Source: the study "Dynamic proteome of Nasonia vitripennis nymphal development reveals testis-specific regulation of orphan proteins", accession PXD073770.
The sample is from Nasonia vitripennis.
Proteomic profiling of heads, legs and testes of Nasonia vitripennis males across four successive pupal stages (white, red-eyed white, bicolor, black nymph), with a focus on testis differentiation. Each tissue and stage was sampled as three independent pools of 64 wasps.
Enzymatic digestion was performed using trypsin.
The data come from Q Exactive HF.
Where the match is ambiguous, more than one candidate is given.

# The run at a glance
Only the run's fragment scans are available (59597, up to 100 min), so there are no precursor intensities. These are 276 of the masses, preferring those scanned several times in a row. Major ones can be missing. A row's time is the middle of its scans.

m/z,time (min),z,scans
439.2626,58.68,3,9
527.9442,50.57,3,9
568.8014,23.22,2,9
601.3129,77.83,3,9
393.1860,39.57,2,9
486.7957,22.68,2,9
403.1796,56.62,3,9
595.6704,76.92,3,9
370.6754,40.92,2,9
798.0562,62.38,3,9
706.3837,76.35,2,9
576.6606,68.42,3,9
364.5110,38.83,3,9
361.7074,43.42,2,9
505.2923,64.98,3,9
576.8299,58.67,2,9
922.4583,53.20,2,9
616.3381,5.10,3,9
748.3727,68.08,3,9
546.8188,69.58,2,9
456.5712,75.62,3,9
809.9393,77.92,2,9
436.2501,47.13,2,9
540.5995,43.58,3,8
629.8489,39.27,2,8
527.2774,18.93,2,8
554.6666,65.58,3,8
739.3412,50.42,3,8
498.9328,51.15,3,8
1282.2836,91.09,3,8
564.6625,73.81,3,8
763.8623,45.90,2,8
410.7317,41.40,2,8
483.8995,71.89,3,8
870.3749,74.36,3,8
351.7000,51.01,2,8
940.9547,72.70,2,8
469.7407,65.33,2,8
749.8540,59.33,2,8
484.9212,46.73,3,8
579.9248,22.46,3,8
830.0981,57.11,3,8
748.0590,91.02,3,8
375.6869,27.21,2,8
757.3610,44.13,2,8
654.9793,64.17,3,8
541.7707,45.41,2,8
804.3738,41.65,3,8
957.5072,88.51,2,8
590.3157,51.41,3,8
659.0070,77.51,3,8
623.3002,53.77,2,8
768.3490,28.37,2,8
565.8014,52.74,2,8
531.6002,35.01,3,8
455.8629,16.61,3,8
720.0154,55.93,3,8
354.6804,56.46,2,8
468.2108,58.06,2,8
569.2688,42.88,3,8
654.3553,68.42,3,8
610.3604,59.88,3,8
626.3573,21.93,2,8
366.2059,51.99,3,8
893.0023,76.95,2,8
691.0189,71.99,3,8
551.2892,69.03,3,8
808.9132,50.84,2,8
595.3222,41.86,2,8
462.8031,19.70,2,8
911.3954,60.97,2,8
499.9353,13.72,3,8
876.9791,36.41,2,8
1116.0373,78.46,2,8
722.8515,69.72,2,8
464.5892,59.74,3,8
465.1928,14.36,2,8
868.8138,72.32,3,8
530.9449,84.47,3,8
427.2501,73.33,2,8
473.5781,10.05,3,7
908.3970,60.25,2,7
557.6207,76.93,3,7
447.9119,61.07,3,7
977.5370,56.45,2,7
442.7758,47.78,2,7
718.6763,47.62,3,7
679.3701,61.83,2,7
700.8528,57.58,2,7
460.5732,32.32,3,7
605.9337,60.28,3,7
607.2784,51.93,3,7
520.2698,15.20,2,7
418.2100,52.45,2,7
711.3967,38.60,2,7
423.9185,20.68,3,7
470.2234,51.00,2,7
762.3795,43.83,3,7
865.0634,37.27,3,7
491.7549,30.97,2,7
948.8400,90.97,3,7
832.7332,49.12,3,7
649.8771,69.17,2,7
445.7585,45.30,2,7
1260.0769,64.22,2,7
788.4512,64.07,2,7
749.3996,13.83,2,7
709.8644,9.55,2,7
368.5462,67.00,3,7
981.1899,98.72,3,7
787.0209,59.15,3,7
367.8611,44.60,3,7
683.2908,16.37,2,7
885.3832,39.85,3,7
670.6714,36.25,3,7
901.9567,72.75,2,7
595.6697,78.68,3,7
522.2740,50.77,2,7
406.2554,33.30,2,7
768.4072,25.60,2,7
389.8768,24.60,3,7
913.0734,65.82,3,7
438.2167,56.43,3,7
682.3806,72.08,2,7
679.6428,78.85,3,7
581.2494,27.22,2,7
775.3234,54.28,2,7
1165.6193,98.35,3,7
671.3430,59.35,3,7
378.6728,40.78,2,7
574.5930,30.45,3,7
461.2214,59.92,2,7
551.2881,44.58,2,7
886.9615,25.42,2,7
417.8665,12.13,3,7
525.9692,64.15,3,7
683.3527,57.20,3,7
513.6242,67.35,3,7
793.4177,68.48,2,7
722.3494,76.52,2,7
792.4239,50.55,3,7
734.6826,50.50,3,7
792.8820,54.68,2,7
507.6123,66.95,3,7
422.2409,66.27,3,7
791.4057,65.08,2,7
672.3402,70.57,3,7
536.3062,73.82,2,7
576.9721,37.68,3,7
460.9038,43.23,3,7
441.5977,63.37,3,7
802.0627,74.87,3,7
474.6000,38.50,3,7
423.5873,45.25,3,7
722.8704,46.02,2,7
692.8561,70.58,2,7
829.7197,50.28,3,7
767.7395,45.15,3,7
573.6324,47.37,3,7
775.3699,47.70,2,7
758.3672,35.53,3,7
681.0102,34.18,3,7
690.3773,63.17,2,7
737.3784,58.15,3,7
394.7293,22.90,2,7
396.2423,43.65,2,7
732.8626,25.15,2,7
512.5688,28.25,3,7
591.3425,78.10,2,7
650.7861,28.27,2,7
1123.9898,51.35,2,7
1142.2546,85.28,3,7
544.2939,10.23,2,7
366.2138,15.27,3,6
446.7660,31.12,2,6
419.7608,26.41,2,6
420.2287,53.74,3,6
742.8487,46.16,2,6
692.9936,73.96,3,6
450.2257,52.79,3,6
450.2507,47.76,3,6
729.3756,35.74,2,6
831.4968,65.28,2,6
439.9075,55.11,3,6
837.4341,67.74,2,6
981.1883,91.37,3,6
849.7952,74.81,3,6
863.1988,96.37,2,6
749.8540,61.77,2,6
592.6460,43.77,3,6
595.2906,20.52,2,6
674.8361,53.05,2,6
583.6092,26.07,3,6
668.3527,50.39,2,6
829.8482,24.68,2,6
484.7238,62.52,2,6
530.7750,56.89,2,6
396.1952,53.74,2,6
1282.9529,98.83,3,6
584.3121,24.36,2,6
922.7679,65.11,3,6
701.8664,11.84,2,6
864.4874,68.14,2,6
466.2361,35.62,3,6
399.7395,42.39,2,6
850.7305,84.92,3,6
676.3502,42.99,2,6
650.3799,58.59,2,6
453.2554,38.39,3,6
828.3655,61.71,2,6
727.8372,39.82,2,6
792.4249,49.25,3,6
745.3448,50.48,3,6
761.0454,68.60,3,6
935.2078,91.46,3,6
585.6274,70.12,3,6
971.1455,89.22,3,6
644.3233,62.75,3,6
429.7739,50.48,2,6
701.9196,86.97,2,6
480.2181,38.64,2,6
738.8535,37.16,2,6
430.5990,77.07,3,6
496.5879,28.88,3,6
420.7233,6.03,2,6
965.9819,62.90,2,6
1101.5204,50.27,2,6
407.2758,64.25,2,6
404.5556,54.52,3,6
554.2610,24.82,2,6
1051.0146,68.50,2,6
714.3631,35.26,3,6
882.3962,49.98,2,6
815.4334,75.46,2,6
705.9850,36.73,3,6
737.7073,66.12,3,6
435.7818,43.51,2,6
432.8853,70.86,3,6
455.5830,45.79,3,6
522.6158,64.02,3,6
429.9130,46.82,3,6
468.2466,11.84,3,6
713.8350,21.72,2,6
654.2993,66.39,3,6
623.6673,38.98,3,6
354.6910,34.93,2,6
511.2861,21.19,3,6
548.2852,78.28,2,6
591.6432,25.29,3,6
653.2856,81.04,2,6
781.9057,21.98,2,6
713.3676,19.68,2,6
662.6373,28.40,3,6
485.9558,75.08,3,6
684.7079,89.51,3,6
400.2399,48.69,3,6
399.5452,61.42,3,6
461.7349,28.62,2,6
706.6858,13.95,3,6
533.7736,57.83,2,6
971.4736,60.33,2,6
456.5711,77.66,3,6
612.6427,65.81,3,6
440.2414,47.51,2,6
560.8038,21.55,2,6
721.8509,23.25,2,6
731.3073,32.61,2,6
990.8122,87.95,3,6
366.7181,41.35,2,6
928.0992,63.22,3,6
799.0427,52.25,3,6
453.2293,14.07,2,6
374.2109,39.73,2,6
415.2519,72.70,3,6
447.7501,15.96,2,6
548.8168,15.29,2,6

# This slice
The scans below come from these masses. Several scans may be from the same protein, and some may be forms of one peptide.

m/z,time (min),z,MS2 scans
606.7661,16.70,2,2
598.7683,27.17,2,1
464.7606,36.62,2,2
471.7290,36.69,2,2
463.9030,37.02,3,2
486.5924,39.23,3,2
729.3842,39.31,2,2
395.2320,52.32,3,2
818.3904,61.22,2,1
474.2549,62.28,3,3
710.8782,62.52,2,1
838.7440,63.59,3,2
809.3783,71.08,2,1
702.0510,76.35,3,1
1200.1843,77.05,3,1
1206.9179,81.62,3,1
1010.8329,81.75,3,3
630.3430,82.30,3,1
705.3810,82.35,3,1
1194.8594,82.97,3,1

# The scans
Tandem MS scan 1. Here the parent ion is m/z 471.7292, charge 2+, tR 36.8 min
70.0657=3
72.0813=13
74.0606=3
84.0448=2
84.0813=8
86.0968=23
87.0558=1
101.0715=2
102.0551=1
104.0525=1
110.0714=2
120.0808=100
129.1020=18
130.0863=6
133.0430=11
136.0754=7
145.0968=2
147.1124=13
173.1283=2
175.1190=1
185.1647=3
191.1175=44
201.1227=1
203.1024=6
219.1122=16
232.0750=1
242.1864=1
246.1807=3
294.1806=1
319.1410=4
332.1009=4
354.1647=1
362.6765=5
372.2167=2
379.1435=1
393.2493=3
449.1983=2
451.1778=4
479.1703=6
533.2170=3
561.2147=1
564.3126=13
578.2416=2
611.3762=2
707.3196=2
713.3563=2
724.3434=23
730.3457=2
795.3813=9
What each peak is: {"y1 +K": 147.1124, "y2 +V": 246.1807, "y3 +F": 393.2493, "y5 +GN": 564.3126, "y6 +C(+57.02)": 724.3434, "y6++": 362.6765, "y7 +A": 795.3813, "b2 +FA": 219.1122, "b3 +C(+57.02)": 379.1435, "y1-H2O": 129.1020, "y1-NH3": 130.0863, "y6-NH3": 707.3196, "y6-NH3++": 354.1647, "a2": 191.1175, "internal AC(+57.02)": 232.0750, "internal GNF": 319.1410, "internal C(+57.02)GN": 332.1009, "internal C(+57.02)GNF": 479.1703, "imm. V": 72.0813, "imm. K-NH3": 84.0813, "imm. N": 87.0558, "imm. F": 120.0808, "imm. C(cam)": 133.0430}
First choice: FAC(+57.02)GNFVK
Match probability: 99%
Source protein: Membrane metallo-endopeptidase-like 1 (A0A7M7H6E2)

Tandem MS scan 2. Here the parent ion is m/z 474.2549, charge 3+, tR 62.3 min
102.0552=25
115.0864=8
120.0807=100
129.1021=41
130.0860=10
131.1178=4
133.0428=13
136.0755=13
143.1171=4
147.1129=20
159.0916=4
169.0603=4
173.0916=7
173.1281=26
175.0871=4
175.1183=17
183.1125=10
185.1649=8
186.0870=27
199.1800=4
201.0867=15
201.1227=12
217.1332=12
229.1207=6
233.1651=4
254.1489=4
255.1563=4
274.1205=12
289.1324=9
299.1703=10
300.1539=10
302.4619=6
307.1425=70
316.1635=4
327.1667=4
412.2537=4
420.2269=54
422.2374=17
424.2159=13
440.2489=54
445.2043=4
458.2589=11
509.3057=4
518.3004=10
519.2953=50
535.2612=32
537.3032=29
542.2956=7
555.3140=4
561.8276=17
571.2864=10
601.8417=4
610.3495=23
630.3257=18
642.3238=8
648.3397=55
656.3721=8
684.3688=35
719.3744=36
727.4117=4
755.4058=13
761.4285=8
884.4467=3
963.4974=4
What each peak is: {"y1 +K": 147.1129, "y2 +C(+57.02)": 307.1425, "y3 +L": 420.2269, "y4 +V": 519.2953, "y5 +E": 648.3397, "y6 +A": 719.3744, "y8 +PF": 963.4974, "b3++ +ESK": 173.0916, "b4 +I": 458.2589, "b5 +P": 555.3140, "y1-H2O": 129.1021, "y1-NH3": 130.0860, "y2-H2O": 289.1324, "y5-H2O": 630.3257, "y5-NH3++": 316.1635, "b3-H2O": 327.1667, "b4-H2O": 440.2489, "b5-H2O": 537.3032, "b6-H2O": 684.3688, "b7-H2O": 755.4058, "b8-H2O": 884.4467, "a1": 102.0552, "internal AE": 201.0867, "internal LC(+57.02)": 274.1205, "internal AEV": 300.1539, "internal PFAE": 445.2043, "imm. F": 120.0807, "imm. C(cam)": 133.0428}
First choice: ESKIPFAEVLC(+57.02)K
Match probability: 99%
Source protein: Amidophosphoribosyltransferase (100122121, A0A7M7HC93)

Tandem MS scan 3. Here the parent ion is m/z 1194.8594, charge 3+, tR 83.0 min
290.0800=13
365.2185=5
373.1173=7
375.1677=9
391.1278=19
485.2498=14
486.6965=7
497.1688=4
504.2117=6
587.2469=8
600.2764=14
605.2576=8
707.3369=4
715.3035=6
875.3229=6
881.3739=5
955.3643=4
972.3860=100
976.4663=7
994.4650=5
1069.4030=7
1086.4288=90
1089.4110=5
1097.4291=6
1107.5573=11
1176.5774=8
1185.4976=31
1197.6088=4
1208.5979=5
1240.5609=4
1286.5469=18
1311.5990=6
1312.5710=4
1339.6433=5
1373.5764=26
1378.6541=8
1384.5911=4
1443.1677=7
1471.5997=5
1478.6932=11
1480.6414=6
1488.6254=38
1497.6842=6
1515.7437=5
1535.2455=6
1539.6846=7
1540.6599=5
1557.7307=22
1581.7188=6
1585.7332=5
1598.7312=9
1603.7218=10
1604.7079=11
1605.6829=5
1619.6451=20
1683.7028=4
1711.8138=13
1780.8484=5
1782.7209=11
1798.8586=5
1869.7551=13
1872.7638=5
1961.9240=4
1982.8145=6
What each peak is: {"y3 +FYR": 485.2498, "y4 +D": 600.2764, "y5 +D": 715.3035, "y6 +C(+57.02)": 875.3229, "y7 +P": 972.3860, "y7++": 486.6965, "y8 +N": 1086.4288, "y9 +V": 1185.4976, "y10 +T": 1286.5469, "y11 +S": 1373.5764, "y12 +D": 1488.6254, "y13 +M": 1619.6451, "y14 +Y": 1782.7209, "y15 +S": 1869.7551, "y16 +L": 1982.8145, "y29++": 1683.7028, "b3 +TIC(+57.02)": 375.1677, "b4 +E": 504.2117, "b5 +T": 605.2576, "b11": 1240.5609, "b12 +A": 1311.5990, "b15 +SSI": 1598.7312, "b16 +L": 1711.8138, "b17 +S": 1798.8586, "b18 +Y": 1961.9240, "y7-NH3": 955.3643, "y8-NH3": 1069.4030, "b5-H2O": 587.2469, "b17-H2O": 1780.8484, "internal C(+57.02)E": 290.0800, "internal PC(+57.02)D": 373.1173, "internal C(+57.02)ET": 391.1278, "internal SYMD": 497.1688}
First choice: TIC(+57.02)ETPGC(+57.02)IHAASSILSYMDSTVNPC(+57.02)DDFYR with an M+2 precursor
Match probability: 99%
Source protein: Membrane metallo-endopeptidase-like 1 (A0A7M7H6E2)

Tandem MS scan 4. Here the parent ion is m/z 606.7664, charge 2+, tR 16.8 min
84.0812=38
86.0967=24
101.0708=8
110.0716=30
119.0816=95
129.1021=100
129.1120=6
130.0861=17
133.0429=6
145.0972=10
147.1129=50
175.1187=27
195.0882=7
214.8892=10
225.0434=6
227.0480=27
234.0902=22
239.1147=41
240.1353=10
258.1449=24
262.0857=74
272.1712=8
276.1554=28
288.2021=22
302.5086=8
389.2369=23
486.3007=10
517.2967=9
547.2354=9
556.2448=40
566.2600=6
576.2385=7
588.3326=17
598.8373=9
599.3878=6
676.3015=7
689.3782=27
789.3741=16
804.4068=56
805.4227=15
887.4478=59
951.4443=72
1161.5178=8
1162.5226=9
What each peak is: {"y1 +K": 147.1129, "y2 +E": 276.1554, "y3 +I": 389.2369, "y4 +Q": 517.2967, "y5 +A": 588.3326, "y6 +T": 689.3782, "y7 +D": 804.4068, "y8 +M(+15.99)": 951.4443, "y9++ +C(+57.02)": 556.2448, "b2 +TC(+57.02)": 262.0857, "y1-H2O": 129.1021, "y1-NH3": 130.0861, "y2-H2O": 258.1449, "y8-CH4SO": 887.4478, "y9-H2O++": 547.2354, "a2": 234.0902, "imm. K-NH3": 84.0812, "imm. L/I": 86.0967, "imm. Q": 101.0708, "imm. C(cam)": 133.0429}
First choice: TC(+57.02)M(+15.99)DTAQIEK
Match probability: 99%
Source protein: Membrane metallo-endopeptidase-like 1 (A0A7M7H6E2)

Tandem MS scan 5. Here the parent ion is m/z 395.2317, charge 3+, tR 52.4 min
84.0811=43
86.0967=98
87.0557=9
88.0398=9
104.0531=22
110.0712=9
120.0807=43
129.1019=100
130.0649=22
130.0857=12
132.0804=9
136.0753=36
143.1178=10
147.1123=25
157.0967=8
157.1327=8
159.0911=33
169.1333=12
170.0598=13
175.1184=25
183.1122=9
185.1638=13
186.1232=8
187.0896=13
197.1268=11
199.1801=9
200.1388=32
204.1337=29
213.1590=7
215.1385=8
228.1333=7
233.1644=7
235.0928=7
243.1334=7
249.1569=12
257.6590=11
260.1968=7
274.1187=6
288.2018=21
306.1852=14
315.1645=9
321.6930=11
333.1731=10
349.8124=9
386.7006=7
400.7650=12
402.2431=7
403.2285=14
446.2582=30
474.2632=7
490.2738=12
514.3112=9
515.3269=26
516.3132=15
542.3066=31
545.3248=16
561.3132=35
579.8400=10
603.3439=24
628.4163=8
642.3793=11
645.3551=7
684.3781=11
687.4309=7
What each peak is: {"y1 +K": 147.1123, "y2 +G": 204.1337, "y3 +E": 333.1731, "y4 +L": 446.2582, "y5 +V": 545.3248, "y6 +P": 642.3793, "y6++": 321.6930, "b5": 542.3066, "y1-H2O": 129.1019, "y1-NH3": 130.0857, "y2-H2O": 186.1232, "y3-H2O": 315.1645, "a5": 514.3112, "internal LGG": 228.1333, "imm. K-NH3": 84.0811, "imm. L/I": 86.0967, "imm. W": 159.0911}
First choice: KLGGWPVLEGK
Match probability: 99%
Source protein: Membrane metallo-endopeptidase-like 1 (A0A7M7H6E2)

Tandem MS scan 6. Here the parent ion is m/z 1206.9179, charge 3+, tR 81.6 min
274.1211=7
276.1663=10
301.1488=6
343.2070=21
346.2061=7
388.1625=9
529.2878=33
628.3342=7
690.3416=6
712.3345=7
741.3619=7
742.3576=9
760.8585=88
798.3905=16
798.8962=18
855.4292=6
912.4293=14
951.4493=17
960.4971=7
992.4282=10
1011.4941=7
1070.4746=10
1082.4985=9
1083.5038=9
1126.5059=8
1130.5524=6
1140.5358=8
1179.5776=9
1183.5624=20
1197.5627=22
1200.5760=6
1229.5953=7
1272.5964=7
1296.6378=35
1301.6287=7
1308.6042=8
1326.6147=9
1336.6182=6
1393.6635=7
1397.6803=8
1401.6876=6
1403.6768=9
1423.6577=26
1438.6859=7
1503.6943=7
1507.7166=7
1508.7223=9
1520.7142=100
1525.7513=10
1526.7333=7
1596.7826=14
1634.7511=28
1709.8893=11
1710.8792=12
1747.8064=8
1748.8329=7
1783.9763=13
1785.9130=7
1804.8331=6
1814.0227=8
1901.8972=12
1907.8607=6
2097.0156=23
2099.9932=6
What each peak is: {"y3 +PAR": 343.2070, "y4 +W": 529.2878, "y6 +PD": 741.3619, "y7 +G": 798.3905, "y8 +N": 912.4293, "y9 +V": 1011.4941, "y10 +E": 1140.5358, "y11 +G": 1197.5627, "y12 +E": 1326.6147, "y13 +P": 1423.6577, "y13++": 712.3345, "y14 +P": 1520.7142, "y14++": 760.8585, "y15 +N": 1634.7511, "y16 +L": 1747.8064, "y17 +C(+57.02)": 1907.8607, "b11": 1070.4746, "b12 +L": 1183.5624, "b13 +I": 1296.6378, "b14 +T": 1397.6803, "b15 +Q": 1525.7513, "b16 +A": 1596.7826, "b16++": 798.8962, "b17 +L": 1709.8893, "b17++": 855.4292, "b20 +C(+57.02)LN": 2097.0156, "b28++": 1438.6859, "y12-H2O": 1308.6042, "y14-NH3": 1503.6943, "b14-H2O++": 690.3416, "b15-H2O": 1507.7166, "b15-NH3": 1508.7223, "b27-NH3++": 1401.6876, "precursor-NH3+++": 1200.5760, "internal LC(+57.02)": 274.1211, "internal TQA": 301.1488, "internal C(+57.02)LN": 388.1625, "b17 isotope": 1710.8792}
First choice: GVGLSTHSDSELITQALC(+57.02)LNPPEGEVNGPDWPAR with an M+2 precursor
Match probability: 99%
Source protein: Amidophosphoribosyltransferase (100122121, A0A7M7HC93)

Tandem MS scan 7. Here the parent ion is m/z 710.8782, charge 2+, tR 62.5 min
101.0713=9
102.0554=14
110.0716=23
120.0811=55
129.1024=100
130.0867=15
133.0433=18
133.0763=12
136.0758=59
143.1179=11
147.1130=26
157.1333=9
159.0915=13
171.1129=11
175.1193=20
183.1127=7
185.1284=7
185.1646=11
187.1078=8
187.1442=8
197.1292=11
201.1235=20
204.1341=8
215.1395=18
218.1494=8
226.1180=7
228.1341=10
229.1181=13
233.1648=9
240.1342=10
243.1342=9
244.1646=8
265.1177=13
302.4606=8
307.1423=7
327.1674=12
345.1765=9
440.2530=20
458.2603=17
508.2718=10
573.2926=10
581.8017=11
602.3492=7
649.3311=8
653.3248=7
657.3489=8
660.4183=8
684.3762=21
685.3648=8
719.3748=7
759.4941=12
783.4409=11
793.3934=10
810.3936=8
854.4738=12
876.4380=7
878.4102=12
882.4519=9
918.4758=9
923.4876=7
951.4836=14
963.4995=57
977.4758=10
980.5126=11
Same neutral mass as scan 2, at another charge and at about the same time. Recurring here: scan 2's b4, y1, y2, y6 and y8.
What each peak is: {"y1 +K": 147.1130, "y2 +C(+57.02)": 307.1423, "y6": 719.3748, "y8 +PF": 963.4995, "b3 +ESK": 345.1765, "b4 +I": 458.2603, "y1-H2O": 129.1024, "y1-NH3": 130.0867, "b3-H2O": 327.1674, "b4-H2O": 440.2530, "b6-H2O": 684.3762, "a1": 102.0554, "imm. F": 120.0811, "imm. C(cam)": 133.0433}
First choice: ESKIPFAEVLC(+57.02)K
Match probability: 90%
Source protein: Amidophosphoribosyltransferase (100122121, A0A7M7HC93)

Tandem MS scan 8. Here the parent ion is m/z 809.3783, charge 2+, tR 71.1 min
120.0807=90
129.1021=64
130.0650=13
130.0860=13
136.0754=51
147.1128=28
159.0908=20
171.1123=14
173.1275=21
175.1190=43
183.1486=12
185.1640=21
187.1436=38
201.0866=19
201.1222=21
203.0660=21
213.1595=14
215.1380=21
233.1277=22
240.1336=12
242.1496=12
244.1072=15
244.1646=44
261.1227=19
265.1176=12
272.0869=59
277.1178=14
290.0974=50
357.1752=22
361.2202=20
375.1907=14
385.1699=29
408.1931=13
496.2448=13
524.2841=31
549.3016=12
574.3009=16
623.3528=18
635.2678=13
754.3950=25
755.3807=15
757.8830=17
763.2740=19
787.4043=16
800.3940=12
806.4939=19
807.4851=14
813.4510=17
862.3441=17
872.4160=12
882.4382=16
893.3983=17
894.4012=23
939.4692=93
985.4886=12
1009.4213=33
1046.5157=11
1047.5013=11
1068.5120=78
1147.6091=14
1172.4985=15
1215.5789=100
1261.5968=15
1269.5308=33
What each peak is: {"y1 +R": 175.1190, "y3 +SV": 361.2202, "y4 +Y": 524.2841, "y5 +V": 623.3528, "y6 +M": 754.3950, "y8 +GQ": 939.4692, "y9 +E": 1068.5120, "y10 +F": 1215.5789, "b2 +SD": 203.0660, "b3 +S": 290.0974, "b3-H2O": 272.0869, "b4-H2O": 385.1699, "internal SI-CO": 173.1275, "internal SI": 201.1222, "internal FE": 277.1178, "imm. F": 120.0807, "imm. Y": 136.0754}
First choice: SDSIFEGQMVYSVR
Match probability: 90%
Source protein: Amidophosphoribosyltransferase (100122121, A0A7M7HC93)

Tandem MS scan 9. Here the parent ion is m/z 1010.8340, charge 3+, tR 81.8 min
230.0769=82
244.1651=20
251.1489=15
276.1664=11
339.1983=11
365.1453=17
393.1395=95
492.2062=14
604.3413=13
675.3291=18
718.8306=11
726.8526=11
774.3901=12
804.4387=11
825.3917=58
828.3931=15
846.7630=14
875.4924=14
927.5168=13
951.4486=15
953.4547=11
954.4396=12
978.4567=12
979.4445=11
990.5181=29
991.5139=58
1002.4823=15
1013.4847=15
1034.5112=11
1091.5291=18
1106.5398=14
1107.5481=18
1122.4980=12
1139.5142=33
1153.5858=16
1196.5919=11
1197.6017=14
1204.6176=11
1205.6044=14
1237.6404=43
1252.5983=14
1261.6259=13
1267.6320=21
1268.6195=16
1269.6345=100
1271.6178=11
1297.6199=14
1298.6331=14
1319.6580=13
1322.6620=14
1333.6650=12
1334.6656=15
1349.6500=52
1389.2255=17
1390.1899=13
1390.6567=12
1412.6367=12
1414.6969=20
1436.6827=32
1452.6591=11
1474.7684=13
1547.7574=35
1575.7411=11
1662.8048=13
What each peak is: -
First choice: unknown

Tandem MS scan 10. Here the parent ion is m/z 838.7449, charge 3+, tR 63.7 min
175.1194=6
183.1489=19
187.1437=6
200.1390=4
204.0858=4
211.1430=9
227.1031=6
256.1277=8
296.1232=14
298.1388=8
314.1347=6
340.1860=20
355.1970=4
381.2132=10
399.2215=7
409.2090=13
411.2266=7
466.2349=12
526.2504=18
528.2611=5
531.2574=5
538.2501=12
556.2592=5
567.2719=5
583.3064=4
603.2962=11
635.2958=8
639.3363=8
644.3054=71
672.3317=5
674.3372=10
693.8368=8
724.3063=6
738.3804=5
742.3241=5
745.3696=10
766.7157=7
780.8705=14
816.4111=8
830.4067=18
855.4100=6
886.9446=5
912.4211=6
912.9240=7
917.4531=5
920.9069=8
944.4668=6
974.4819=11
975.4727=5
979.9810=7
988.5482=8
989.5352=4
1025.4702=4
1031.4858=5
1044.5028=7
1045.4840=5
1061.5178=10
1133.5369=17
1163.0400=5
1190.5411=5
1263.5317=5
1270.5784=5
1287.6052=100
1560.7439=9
What each peak is: {"y1 +R": 175.1194, "y4 +GYA": 466.2349, "y5 +H": 603.2962, "y6 +A": 674.3372, "y7 +A": 745.3696, "y8 +A": 816.4111, "y9 +T": 917.4531, "y10 +G": 974.4819, "y11 +S": 1061.5178, "y11++": 531.2574, "y12 +E": 1190.5411, "y13 +P": 1287.6052, "y13++": 644.3054, "y14++ +V": 693.8368, "y16 +SS": 1560.7439, "y16++": 780.8705, "y17++ +V": 830.4067, "y18++ +I": 886.9446, "y19++ +D": 944.4668, "y20++ +A": 979.9810, "y21++ +E": 1044.5028, "y23+++ +PI": 766.7157, "b3 +ESP": 314.1347, "b5 +IE": 556.2592, "b7 +AD": 742.3241, "b8 +I": 855.4100, "y13-NH3": 1270.5784, "y13-H2O++": 635.2958, "b3-H2O": 296.1232, "b4-H2O": 409.2090, "b5-H2O": 538.2501, "b7-H2O": 724.3063, "internal PI-CO": 183.1489, "internal PI": 211.1430, "internal PE": 227.1031, "internal PIE": 340.1860, "internal ADIV": 399.2215, "internal PIEAD": 526.2504, "internal PIEADI": 639.3363}
First choice: ESPIEADIVSSVPESGTAAAHGYAR
Match probability: 99%
Source protein: Amidophosphoribosyltransferase (100122121, A0A7M7HC93)

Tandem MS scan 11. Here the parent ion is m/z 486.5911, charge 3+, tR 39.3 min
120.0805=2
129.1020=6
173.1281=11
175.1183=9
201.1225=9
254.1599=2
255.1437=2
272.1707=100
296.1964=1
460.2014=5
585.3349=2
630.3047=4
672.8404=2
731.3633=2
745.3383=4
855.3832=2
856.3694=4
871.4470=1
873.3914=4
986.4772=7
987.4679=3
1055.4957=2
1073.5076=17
What each peak is: {"y1 +R": 175.1183, "y2 +P": 272.1707, "y6": 731.3633, "y12++": 672.8404, "b2 +IS": 201.1225, "y2-H2O": 254.1599, "y2-NH3": 255.1437, "b3-H2O": 296.1964, "a2": 173.1281, "internal KESD": 460.2014}
First choice: ISIQDGIKESDPR
Match probability: 90%
Source protein: Membrane metallo-endopeptidase-like 1 (A0A7M7H6E2)

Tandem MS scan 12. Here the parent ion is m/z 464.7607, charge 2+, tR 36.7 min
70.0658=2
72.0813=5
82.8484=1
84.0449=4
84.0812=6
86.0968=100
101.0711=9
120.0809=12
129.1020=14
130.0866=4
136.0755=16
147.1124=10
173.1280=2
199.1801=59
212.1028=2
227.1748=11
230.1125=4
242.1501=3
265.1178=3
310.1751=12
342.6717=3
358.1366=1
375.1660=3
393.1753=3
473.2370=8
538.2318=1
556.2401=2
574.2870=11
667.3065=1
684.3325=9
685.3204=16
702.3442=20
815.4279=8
What each peak is: {"y1 +K": 147.1124, "y2 +Y": 310.1751, "y3 +Y": 473.2370, "y4 +T": 574.2870, "y5 +Q": 702.3442, "y6 +L": 815.4279, "b2 +LL": 227.1748, "y1-H2O": 129.1020, "y1-NH3": 130.0866, "y5-H2O": 684.3325, "y5-NH3": 685.3204, "y5-H2O++": 342.6717, "a2": 199.1801, "internal QT-H2O": 212.1028, "internal QT": 230.1125, "internal LQ": 242.1501, "internal TY": 265.1178, "internal QTY-H2O": 375.1660, "internal QTY": 393.1753, "internal QTYY": 556.2401, "imm. Q-NH3": 84.0449, "imm. K-NH3": 84.0812, "imm. L/I": 86.0968, "imm. Q": 101.0711, "imm. Y": 136.0755}
First choice: LLQTYYK
Match probability: 99%
Source protein: Membrane metallo-endopeptidase-like 1 (A0A7M7H6E2)

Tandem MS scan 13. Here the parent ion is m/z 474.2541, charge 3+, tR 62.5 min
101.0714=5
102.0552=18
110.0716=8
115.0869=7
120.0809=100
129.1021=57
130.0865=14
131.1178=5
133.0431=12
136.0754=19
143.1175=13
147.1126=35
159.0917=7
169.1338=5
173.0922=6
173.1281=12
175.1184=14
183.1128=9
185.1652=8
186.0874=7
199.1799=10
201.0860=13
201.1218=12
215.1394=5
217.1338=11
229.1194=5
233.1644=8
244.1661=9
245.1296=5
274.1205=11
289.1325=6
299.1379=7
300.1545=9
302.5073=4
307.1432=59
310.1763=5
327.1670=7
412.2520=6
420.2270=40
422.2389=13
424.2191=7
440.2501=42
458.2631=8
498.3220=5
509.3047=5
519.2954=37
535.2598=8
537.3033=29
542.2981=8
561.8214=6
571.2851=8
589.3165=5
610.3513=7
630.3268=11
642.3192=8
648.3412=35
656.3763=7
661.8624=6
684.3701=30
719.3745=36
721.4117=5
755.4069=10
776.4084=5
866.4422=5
The same neutral mass as scan 7, at another charge and at about the same time. Recurring here: scan 7's b4, y1, y2 and y6.
What each peak is: {"y1 +K": 147.1126, "y2 +C(+57.02)": 307.1432, "y3 +L": 420.2270, "y4 +V": 519.2954, "y5 +E": 648.3412, "y6 +A": 719.3745, "y7 +F": 866.4422, "b3++ +ESK": 173.0922, "b4 +I": 458.2631, "y1-H2O": 129.1021, "y1-NH3": 130.0865, "y2-H2O": 289.1325, "y5-H2O": 630.3268, "b3-H2O": 327.1670, "b4-H2O": 440.2501, "b5-H2O": 537.3033, "b6-H2O": 684.3701, "b7-H2O": 755.4069, "a1": 102.0552, "internal AE": 201.0860, "internal EV-CO": 201.1218, "internal PF-CO": 217.1338, "internal EV": 229.1194, "internal PF": 245.1296, "internal LC(+57.02)": 274.1205, "internal AEV": 300.1545, "imm. F": 120.0809, "imm. C(cam)": 133.0431}
First choice: ESKIPFAEVLC(+57.02)K
Match probability: 99%
Source protein: Amidophosphoribosyltransferase (100122121, A0A7M7HC93)

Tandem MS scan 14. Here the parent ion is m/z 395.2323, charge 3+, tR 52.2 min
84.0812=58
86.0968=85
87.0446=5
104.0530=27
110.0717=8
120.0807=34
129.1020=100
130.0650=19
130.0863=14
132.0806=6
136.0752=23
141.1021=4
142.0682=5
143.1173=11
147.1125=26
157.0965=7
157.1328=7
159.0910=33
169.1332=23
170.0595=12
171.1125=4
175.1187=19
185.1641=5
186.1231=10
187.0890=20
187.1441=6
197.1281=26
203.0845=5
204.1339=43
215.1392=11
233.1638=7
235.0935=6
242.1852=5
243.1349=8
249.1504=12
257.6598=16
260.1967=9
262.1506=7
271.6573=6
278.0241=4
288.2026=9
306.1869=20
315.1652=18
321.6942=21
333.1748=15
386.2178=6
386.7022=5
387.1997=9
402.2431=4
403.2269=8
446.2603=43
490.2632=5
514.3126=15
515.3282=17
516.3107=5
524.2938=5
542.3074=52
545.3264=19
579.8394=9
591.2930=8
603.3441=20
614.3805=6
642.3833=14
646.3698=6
The same precursor as scan 5 and at about the same time. Shared peaks include scan 5's b5, y1, y2, y3, y4, y5, y6 and y6++.
What each peak is: {"y1 +K": 147.1125, "y2 +G": 204.1339, "y3 +E": 333.1748, "y4 +L": 446.2603, "y5 +V": 545.3264, "y6 +P": 642.3833, "y6++": 321.6942, "b2 +KL": 242.1852, "b5 +GGW": 542.3074, "b5++": 271.6573, "y1-H2O": 129.1020, "y1-NH3": 130.0863, "y2-H2O": 186.1231, "y3-H2O": 315.1652, "b3-H2O++": 141.1021, "b5-H2O": 524.2938, "a5": 514.3126, "imm. K-NH3": 84.0812, "imm. L/I": 86.0968, "imm. W": 159.0910}
First choice: KLGGWPVLEGK
Match probability: 99%
Source protein: Membrane metallo-endopeptidase-like 1 (A0A7M7H6E2)

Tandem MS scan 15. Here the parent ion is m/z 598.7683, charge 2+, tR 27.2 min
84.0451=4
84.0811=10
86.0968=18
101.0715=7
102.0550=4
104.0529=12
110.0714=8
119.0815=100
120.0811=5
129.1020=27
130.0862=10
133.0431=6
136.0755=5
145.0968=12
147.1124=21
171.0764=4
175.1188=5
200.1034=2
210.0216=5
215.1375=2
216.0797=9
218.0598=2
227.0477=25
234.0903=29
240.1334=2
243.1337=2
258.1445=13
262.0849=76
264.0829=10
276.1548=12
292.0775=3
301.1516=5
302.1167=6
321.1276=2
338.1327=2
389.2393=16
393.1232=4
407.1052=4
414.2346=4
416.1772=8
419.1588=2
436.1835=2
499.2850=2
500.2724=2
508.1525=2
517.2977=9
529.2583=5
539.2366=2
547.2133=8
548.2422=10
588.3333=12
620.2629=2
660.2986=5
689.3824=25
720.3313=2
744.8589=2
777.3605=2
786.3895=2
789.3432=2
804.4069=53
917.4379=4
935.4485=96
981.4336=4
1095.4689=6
Relative to scan 4, the neutral mass is about 16.00 Da lighter. Shared peaks include scan 4's b2, y1, y2, y3, y4, y5, y6 and y7. Moved by the same mass, divided by the ion's charge: that scan's y8 to 935.4485, y9++ to 548.2422.
What each peak is: {"y1 +K": 147.1124, "y2 +E": 276.1548, "y3 +I": 389.2393, "y4 +Q": 517.2977, "y5 +A": 588.3333, "y6 +T": 689.3824, "y7 +D": 804.4069, "y8 +M": 935.4485, "y9 +C(+57.02)": 1095.4689, "y9++": 548.2422, "b2 +TC(+57.02)": 262.0849, "b3 +M": 393.1232, "b4 +D": 508.1525, "y1-H2O": 129.1020, "y1-NH3": 130.0862, "y2-H2O": 258.1445, "y4-H2O": 499.2850, "y4-NH3": 500.2724, "y7-H2O": 786.3895, "y8-H2O": 917.4379, "y9-H2O++": 539.2366, "a2": 234.0903, "internal AQ": 200.1034, "internal IE-CO": 215.1375, "internal IE": 243.1337, "internal C(+57.02)M-CO": 264.0829, "internal C(+57.02)M": 292.0775, "internal TAQ": 301.1516, "internal C(+57.02)MD": 407.1052, "internal TAQI": 414.2346, "internal DTAQ": 416.1772, "internal MDTA": 419.1588, "imm. E-H2O": 84.0451, "imm. K-NH3": 84.0811, "imm. L/I": 86.0968, "imm. Q": 101.0715, "imm. E": 102.0550, "imm. M": 104.0529, "imm. C(cam)": 133.0431}
First choice: TC(+57.02)MDTAQIEK
Match probability: 99%
Source protein: Membrane metallo-endopeptidase-like 1 (A0A7M7H6E2)

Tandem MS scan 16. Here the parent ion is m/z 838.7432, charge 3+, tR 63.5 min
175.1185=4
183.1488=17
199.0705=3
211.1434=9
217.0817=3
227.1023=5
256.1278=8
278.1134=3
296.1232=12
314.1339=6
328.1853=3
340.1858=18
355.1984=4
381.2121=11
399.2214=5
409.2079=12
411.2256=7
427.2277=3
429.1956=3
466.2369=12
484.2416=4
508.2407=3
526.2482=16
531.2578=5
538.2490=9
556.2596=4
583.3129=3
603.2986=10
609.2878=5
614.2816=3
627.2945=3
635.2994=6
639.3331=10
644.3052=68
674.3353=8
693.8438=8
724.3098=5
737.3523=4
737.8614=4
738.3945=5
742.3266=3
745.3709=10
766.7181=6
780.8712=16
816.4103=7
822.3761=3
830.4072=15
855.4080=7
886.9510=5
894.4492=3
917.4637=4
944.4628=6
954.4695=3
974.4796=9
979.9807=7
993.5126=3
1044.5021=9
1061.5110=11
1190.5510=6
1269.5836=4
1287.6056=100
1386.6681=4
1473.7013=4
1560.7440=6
Same precursor as scan 10 and at about the same time. The peaks in common include that scan's y16, y16++, y17++, y18++, y19++, y20++, y21++ and y23+++.
What each peak is: {"y1 +R": 175.1185, "y4 +GYA": 466.2369, "y5 +H": 603.2986, "y6 +A": 674.3353, "y7 +A": 745.3709, "y8 +A": 816.4103, "y9 +T": 917.4637, "y10 +G": 974.4796, "y11 +S": 1061.5110, "y11++": 531.2578, "y12 +E": 1190.5510, "y13 +P": 1287.6056, "y13++": 644.3052, "y14 +V": 1386.6681, "y14++": 693.8438, "y15 +S": 1473.7013, "y15++": 737.3523, "y16 +S": 1560.7440, "y16++": 780.8712, "y17++ +V": 830.4072, "y18++ +I": 886.9510, "y19++ +D": 944.4628, "y20++ +A": 979.9807, "y21++ +E": 1044.5021, "y23+++ +PI": 766.7181, "b2 +ES": 217.0817, "b3 +P": 314.1339, "b5 +IE": 556.2596, "b6 +A": 627.2945, "b7 +D": 742.3266, "b8 +I": 855.4080, "b9 +V": 954.4695, "y13-H2O": 1269.5836, "y13-H2O++": 635.2994, "b2-H2O": 199.0705, "b3-H2O": 296.1232, "b4-H2O": 409.2079, "b5-H2O": 538.2490, "b6-H2O": 609.2878, "b7-H2O": 724.3098, "internal PI-CO": 183.1488, "internal PI": 211.1434, "internal PE": 227.1023, "internal DIV": 328.1853, "internal PIE": 340.1858, "internal ADIV": 399.2214, "internal PIEA": 411.2256, "internal IEAD": 429.1956, "internal PIEAD": 526.2482, "internal PIEADI": 639.3331}
First choice: ESPIEADIVSSVPESGTAAAHGYAR
Match probability: 99%
Source protein: Amidophosphoribosyltransferase (100122121, A0A7M7HC93)

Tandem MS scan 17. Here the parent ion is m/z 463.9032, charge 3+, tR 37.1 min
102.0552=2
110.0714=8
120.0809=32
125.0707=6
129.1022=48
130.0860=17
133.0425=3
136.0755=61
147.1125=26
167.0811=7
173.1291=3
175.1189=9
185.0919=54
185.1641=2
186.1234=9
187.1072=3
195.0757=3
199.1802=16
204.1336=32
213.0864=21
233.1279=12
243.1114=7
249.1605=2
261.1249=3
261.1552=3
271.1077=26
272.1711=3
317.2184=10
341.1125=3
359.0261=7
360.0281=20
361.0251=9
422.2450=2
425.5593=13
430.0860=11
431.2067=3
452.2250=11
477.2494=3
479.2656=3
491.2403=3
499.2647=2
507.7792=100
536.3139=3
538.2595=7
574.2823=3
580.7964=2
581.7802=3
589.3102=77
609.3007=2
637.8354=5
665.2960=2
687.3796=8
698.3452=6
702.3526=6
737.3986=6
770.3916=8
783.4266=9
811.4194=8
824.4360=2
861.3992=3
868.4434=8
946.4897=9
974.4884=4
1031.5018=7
What each peak is: {"y1 +K": 147.1125, "y2 +G": 204.1336, "y3 +I": 317.2184, "y4 +C(+57.02)": 477.2494, "y6 +PL": 687.3796, "y7++ +R": 422.2450, "y8++ +N": 479.2656, "y9++ +G": 507.7792, "y10++ +Y": 589.3102, "y11++ +P": 637.8354, "y11+++": 425.5593, "b2 +DP": 213.0864, "y1-H2O": 129.1022, "y1-NH3": 130.0860, "y2-H2O": 186.1234, "y2-NH3": 187.1072, "y9-NH3++": 499.2647, "y10-NH3++": 580.7964, "b2-H2O": 195.0757, "a2": 185.0919, "internal PY-CO": 233.1279, "internal PY": 261.1249, "imm. C(cam)": 133.0425, "imm. Y": 136.0755}
First choice: DPYGNRPLC(+57.02)IGK
Match probability: 99%
Source protein: Amidophosphoribosyltransferase (100122121, A0A7M7HC93)

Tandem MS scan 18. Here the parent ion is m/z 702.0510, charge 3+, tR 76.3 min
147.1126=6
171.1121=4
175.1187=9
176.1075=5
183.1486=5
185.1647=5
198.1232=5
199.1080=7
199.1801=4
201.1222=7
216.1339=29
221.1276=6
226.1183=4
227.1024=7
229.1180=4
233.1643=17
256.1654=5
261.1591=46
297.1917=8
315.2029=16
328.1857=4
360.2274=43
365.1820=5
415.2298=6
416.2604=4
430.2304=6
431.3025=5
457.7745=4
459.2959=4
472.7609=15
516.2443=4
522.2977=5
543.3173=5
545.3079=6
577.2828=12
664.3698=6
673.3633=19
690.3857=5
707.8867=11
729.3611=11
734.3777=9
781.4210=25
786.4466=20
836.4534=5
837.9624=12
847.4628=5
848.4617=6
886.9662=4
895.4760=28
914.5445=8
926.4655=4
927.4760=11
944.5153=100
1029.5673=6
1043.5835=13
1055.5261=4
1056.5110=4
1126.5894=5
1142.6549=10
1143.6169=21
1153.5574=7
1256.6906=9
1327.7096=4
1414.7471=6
What each peak is: {"y1 +R": 175.1187, "y3 +QL": 416.2604, "y4 +E": 545.3079, "y5 +Q": 673.3633, "y6 +L": 786.4466, "y7 +K": 914.5445, "y7++": 457.7745, "y8 +D": 1029.5673, "y9 +N": 1143.6169, "y10 +I": 1256.6906, "y11++ +A": 664.3698, "y12++ +S": 707.8867, "y13++ +F": 781.4210, "y14++ +I": 837.9624, "y15++ +D": 895.4760, "b2 +SK": 216.1339, "b3 +V": 315.2029, "b4 +D": 430.2304, "b5 +I": 543.3173, "b6 +F": 690.3857, "y9-NH3": 1126.5894, "y15-NH3++": 886.9662, "b2-H2O": 198.1232, "b2-NH3": 199.1080, "b3-H2O": 297.1917, "b9-NH3": 944.5153, "b9-NH3++": 472.7609, "internal DI-CO": 201.1222, "internal DI": 229.1180, "internal IF-CO": 233.1643, "internal IF": 261.1591, "internal VDI": 328.1857}
First choice: SKVDIFSAINDKLQEQLR
Match probability: 99%
Source protein: Membrane metallo-endopeptidase-like 1 (A0A7M7H6E2)

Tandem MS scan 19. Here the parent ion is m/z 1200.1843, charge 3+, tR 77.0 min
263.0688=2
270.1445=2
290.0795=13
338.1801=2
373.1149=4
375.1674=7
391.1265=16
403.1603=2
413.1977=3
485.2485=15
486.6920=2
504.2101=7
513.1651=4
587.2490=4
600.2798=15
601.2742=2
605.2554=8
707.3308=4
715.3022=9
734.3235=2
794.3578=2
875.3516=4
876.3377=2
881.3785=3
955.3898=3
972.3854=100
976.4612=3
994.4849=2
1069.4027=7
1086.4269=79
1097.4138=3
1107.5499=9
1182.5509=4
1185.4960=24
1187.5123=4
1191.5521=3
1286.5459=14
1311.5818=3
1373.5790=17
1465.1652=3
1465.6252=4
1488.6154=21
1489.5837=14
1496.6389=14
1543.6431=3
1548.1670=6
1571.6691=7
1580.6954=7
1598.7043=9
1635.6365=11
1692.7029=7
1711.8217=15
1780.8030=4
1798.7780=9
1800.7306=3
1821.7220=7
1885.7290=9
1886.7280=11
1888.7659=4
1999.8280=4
What each peak is: {"y2 +YR": 338.1801, "y3 +F": 485.2485, "y4 +D": 600.2798, "y5 +D": 715.3022, "y7 +PC(+57.02)": 972.3854, "y7++": 486.6920, "y8 +N": 1086.4269, "y9 +V": 1185.4960, "y10 +T": 1286.5459, "y11 +S": 1373.5790, "y12 +D": 1488.6154, "y13 +M(+15.99)": 1635.6365, "y15 +SY": 1885.7290, "y26++": 1496.6389, "b3 +TIC(+57.02)": 375.1674, "b4 +E": 504.2101, "b5 +T": 605.2554, "b12": 1311.5818, "b15 +SSI": 1598.7043, "b16 +L": 1711.8217, "y8-NH3": 1069.4027, "y15-CH4SO": 1821.7220, "b5-H2O": 587.2490, "b14-H2O++": 734.3235, "b15-H2O": 1580.6954, "b17-H2O": 1780.8030, "precursor++": 1798.7780, "internal M(+15.99)D": 263.0688, "internal C(+57.02)E": 290.0795, "internal PC(+57.02)D": 373.1149, "internal C(+57.02)ET": 391.1265, "internal IC(+57.02)E": 403.1603, "internal SYM(+15.99)D": 513.1651, "y15 isotope": 1886.7280}
First choice: TIC(+57.02)ETPGC(+57.02)IHAASSILSYM(+15.99)DSTVNPC(+57.02)DDFYR with an M+2 precursor
Match probability: 99%
Source protein: Membrane metallo-endopeptidase-like 1 (A0A7M7H6E2)

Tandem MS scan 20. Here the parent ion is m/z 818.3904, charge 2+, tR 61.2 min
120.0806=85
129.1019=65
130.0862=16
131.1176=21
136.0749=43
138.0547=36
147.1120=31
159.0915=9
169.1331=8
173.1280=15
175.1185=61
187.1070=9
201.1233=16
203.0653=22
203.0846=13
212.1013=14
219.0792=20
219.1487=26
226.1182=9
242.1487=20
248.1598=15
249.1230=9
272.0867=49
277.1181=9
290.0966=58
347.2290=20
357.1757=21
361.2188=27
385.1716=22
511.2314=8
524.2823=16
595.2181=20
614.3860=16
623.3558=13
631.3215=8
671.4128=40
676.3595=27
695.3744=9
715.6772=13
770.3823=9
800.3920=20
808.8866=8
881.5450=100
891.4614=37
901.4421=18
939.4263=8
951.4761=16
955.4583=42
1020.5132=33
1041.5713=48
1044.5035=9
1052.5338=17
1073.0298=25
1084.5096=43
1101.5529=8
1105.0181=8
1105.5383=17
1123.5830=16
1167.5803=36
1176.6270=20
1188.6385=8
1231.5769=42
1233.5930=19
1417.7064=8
What each peak is: {"y1 +R": 175.1185, "y3 +SV": 361.2188, "y4 +Y": 524.2823, "y5 +V": 623.3558, "y6 +M(+15.99)": 770.3823, "y8 +GQ": 955.4583, "y9 +E": 1084.5096, "y10 +F": 1231.5769, "b2 +SD": 203.0653, "b3 +S": 290.0966, "y8-CH4SO": 891.4614, "y9-CH4SO": 1020.5132, "y10-CH4SO": 1167.5803, "b3-H2O": 272.0867, "b4-H2O": 385.1716, "imm. F": 120.0806, "imm. Y": 136.0749}
First choice: SDSIFEGQM(+15.99)VYSVR with an M+2 precursor
Match probability: 90%
Source protein: Amidophosphoribosyltransferase (100122121, A0A7M7HC93)

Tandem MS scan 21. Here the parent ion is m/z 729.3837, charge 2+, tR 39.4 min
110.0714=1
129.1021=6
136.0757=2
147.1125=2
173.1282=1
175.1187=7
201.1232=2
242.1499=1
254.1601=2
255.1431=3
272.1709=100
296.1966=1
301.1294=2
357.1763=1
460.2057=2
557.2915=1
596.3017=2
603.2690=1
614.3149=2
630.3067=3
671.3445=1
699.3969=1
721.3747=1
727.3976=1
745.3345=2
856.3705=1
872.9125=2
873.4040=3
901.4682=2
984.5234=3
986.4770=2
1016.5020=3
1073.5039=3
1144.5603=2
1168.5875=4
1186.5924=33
Same neutral mass as scan 11, at another charge and at about the same time. The peaks in common include scan 11's b2, y1 and y2.
What each peak is: {"y1 +R": 175.1187, "y2 +P": 272.1709, "y5 +ESD": 603.2690, "y8 +GIK": 901.4682, "y9 +D": 1016.5020, "y10 +Q": 1144.5603, "b2 +IS": 201.1232, "b5 +IQD": 557.2915, "b6 +G": 614.3149, "b7 +I": 727.3976, "b9 +KE": 984.5234, "b11 +SD": 1186.5924, "y2-H2O": 254.1601, "y2-NH3": 255.1431, "y6-H2O++": 357.1763, "b3-H2O": 296.1966, "b6-H2O": 596.3017, "b11-H2O": 1168.5875, "a2": 173.1282, "internal IQ": 242.1499, "internal KESD": 460.2057}
First choice: ISIQDGIKESDPR
Match probability: 99%
Source protein: Membrane metallo-endopeptidase-like 1 (A0A7M7H6E2)

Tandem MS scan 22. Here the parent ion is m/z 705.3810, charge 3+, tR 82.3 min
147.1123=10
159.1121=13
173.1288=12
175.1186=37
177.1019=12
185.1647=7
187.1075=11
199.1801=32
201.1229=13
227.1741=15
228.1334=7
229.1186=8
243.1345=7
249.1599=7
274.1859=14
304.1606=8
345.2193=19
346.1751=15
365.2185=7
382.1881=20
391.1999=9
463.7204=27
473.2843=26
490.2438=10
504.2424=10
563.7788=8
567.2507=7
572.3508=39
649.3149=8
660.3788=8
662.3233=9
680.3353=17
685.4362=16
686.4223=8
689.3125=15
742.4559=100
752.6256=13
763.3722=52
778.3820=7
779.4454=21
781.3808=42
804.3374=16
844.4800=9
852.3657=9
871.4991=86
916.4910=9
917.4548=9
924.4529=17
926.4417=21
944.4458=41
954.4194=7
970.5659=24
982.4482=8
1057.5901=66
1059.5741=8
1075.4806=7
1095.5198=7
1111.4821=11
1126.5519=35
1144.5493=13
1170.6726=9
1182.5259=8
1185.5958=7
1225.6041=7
What each peak is: {"y1 +R": 175.1186, "y2 +V": 274.1859, "y3 +A": 345.2193, "y4 +Q": 473.2843, "y5 +V": 572.3508, "y6 +L": 685.4362, "y7 +G": 742.4559, "y8 +E": 871.4991, "y9 +V": 970.5659, "y10 +S": 1057.5901, "y11 +L": 1170.6726, "b6": 567.2507, "b7 +L": 680.3353, "b8 +T": 781.3808, "b8++": 391.1999, "b9 +Y": 944.4458, "b11 +LS": 1144.5493, "b7-H2O": 662.3233, "b8-H2O": 763.3722, "b8-H2O++": 382.1881, "b9-H2O": 926.4417, "b9-H2O++": 463.7204, "b11-H2O": 1126.5519, "b11-H2O++": 563.7788, "b12-H2O": 1225.6041, "internal SV-CO": 159.1121, "internal SL-CO": 173.1288, "internal SV": 187.1075, "internal SL": 201.1229, "internal VQ": 228.1334, "internal VE": 229.1186}
First choice: HVGADSLTYLSVEGLVQAVR
Match probability: 99%
Source protein: Amidophosphoribosyltransferase (100122121, A0A7M7HC93)

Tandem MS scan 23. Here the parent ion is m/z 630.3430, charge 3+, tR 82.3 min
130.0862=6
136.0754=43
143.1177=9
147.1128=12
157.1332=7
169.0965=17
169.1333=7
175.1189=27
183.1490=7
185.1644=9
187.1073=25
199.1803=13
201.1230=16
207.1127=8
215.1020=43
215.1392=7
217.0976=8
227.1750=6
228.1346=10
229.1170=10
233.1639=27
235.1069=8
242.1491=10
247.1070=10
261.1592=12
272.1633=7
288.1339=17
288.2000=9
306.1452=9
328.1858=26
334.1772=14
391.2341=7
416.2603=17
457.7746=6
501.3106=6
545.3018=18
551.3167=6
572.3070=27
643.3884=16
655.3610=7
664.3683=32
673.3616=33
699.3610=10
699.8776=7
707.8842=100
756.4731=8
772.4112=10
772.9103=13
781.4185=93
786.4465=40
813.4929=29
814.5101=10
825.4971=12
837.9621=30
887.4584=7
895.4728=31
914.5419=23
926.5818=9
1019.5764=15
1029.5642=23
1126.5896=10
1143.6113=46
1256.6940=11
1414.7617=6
Relative to scan 18, this peptide measures about 215.12 Da lighter. Recurring here: that scan's y8, y9, y10, y11++, y12++, y13++, y14++ and y15++. Moved by the same mass: scan 18's b4 to 215.1020 (b2 here), b5 to 328.1858 (b3 here).
What each peak is: {"y1 +R": 175.1189, "y2 +L": 288.2000, "y3 +Q": 416.2603, "y4 +E": 545.3018, "y5 +Q": 673.3616, "y6 +L": 786.4465, "y7 +K": 914.5419, "y7++": 457.7746, "y8 +D": 1029.5642, "y9 +N": 1143.6113, "y9++": 572.3070, "y10 +I": 1256.6940, "y11++ +A": 664.3683, "y12 +S": 1414.7617, "y12++": 707.8842, "y13++ +F": 781.4185, "y14++ +I": 837.9621, "y15++ +D": 895.4728, "b2 +VD": 215.1020, "b3 +I": 328.1858, "y9-NH3": 1126.5896, "y13-H2O++": 772.4112, "y13-NH3++": 772.9103, "a2": 187.1073, "internal DI-CO": 201.1230, "internal FS-CO": 207.1127, "internal FS-H2O": 217.0976, "internal IN": 228.1346, "internal DI": 229.1170, "internal IF-CO": 233.1639, "internal FS": 235.1069, "internal LQ": 242.1491, "internal IF": 261.1592, "internal FSA-H2O": 288.1339, "internal FSA": 306.1452}
First choice: VDIFSAINDKLQEQLR
Match probability: 99%
Source protein: Membrane metallo-endopeptidase-like 1 (A0A7M7H6E2)

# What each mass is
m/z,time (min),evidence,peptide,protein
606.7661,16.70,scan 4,TC(+57.02)M(+15.99)DTAQIEK,Membrane metallo-endopeptidase-like 1 (A0A7M7H6E2)
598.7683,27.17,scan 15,TC(+57.02)MDTAQIEK,Membrane metallo-endopeptidase-like 1 (A0A7M7H6E2)
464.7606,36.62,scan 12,LLQTYYK,Membrane metallo-endopeptidase-like 1 (A0A7M7H6E2)
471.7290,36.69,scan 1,FAC(+57.02)GNFVK,Membrane metallo-endopeptidase-like 1 (A0A7M7H6E2)
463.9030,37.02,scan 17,DPYGNRPLC(+57.02)IGK,Amidophosphoribosyltransferase (A0A7M7HC93)
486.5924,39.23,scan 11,ISIQDGIKESDPR,Membrane metallo-endopeptidase-like 1 (A0A7M7H6E2)
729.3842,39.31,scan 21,ISIQDGIKESDPR,Membrane metallo-endopeptidase-like 1 (A0A7M7H6E2)
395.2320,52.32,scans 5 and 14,KLGGWPVLEGK,Membrane metallo-endopeptidase-like 1 (A0A7M7H6E2)
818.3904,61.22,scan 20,SDSIFEGQM(+15.99)VYSVR with an M+2 precursor,Amidophosphoribosyltransferase (A0A7M7HC93)
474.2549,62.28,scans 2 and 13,ESKIPFAEVLC(+57.02)K,Amidophosphoribosyltransferase (A0A7M7HC93)
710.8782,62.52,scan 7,ESKIPFAEVLC(+57.02)K,Amidophosphoribosyltransferase (A0A7M7HC93)
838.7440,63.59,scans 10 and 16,ESPIEADIVSSVPESGTAAAHGYAR,Amidophosphoribosyltransferase (A0A7M7HC93)
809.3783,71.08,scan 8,SDSIFEGQMVYSVR,Amidophosphoribosyltransferase (A0A7M7HC93)
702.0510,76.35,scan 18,SKVDIFSAINDKLQEQLR,Membrane metallo-endopeptidase-like 1 (A0A7M7H6E2)
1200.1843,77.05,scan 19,TIC(+57.02)ETPGC(+57.02)IHAASSILSYM(+15.99)DSTVNPC(+57.02)DDFYR with an M+2 precursor,Membrane metallo-endopeptidase-like 1 (A0A7M7H6E2)
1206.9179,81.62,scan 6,GVGLSTHSDSELITQALC(+57.02)LNPPEGEVNGPDWPAR with an M+2 precursor,Amidophosphoribosyltransferase (A0A7M7HC93)
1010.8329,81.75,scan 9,unknown,-
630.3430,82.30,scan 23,VDIFSAINDKLQEQLR,Membrane metallo-endopeptidase-like 1 (A0A7M7H6E2)
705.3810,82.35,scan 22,HVGADSLTYLSVEGLVQAVR,Amidophosphoribosyltransferase (A0A7M7HC93)
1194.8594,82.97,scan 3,TIC(+57.02)ETPGC(+57.02)IHAASSILSYMDSTVNPC(+57.02)DDFYR with an M+2 precursor,Membrane metallo-endopeptidase-like 1 (A0A7M7H6E2)

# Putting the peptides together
- Scans 1, 3, 4, 5, 11, 12, 14, 15, 18, 19, 21 and 23: 8 peptides of Membrane metallo-endopeptidase-like 1 (A0A7M7H6E2). These scans cover residues 67-105, 114-144, 148-164 and 176-186 of its 748 residues.
- Scans 2, 6, 7, 8, 10, 13, 16, 17, 20 and 22: 6 peptides of Amidophosphoribosyltransferase (100122121, A0A7M7HC93). These scans cover residues 181-214, 241-252, 333-346, 356-392 and 494-513 of its 545 residues.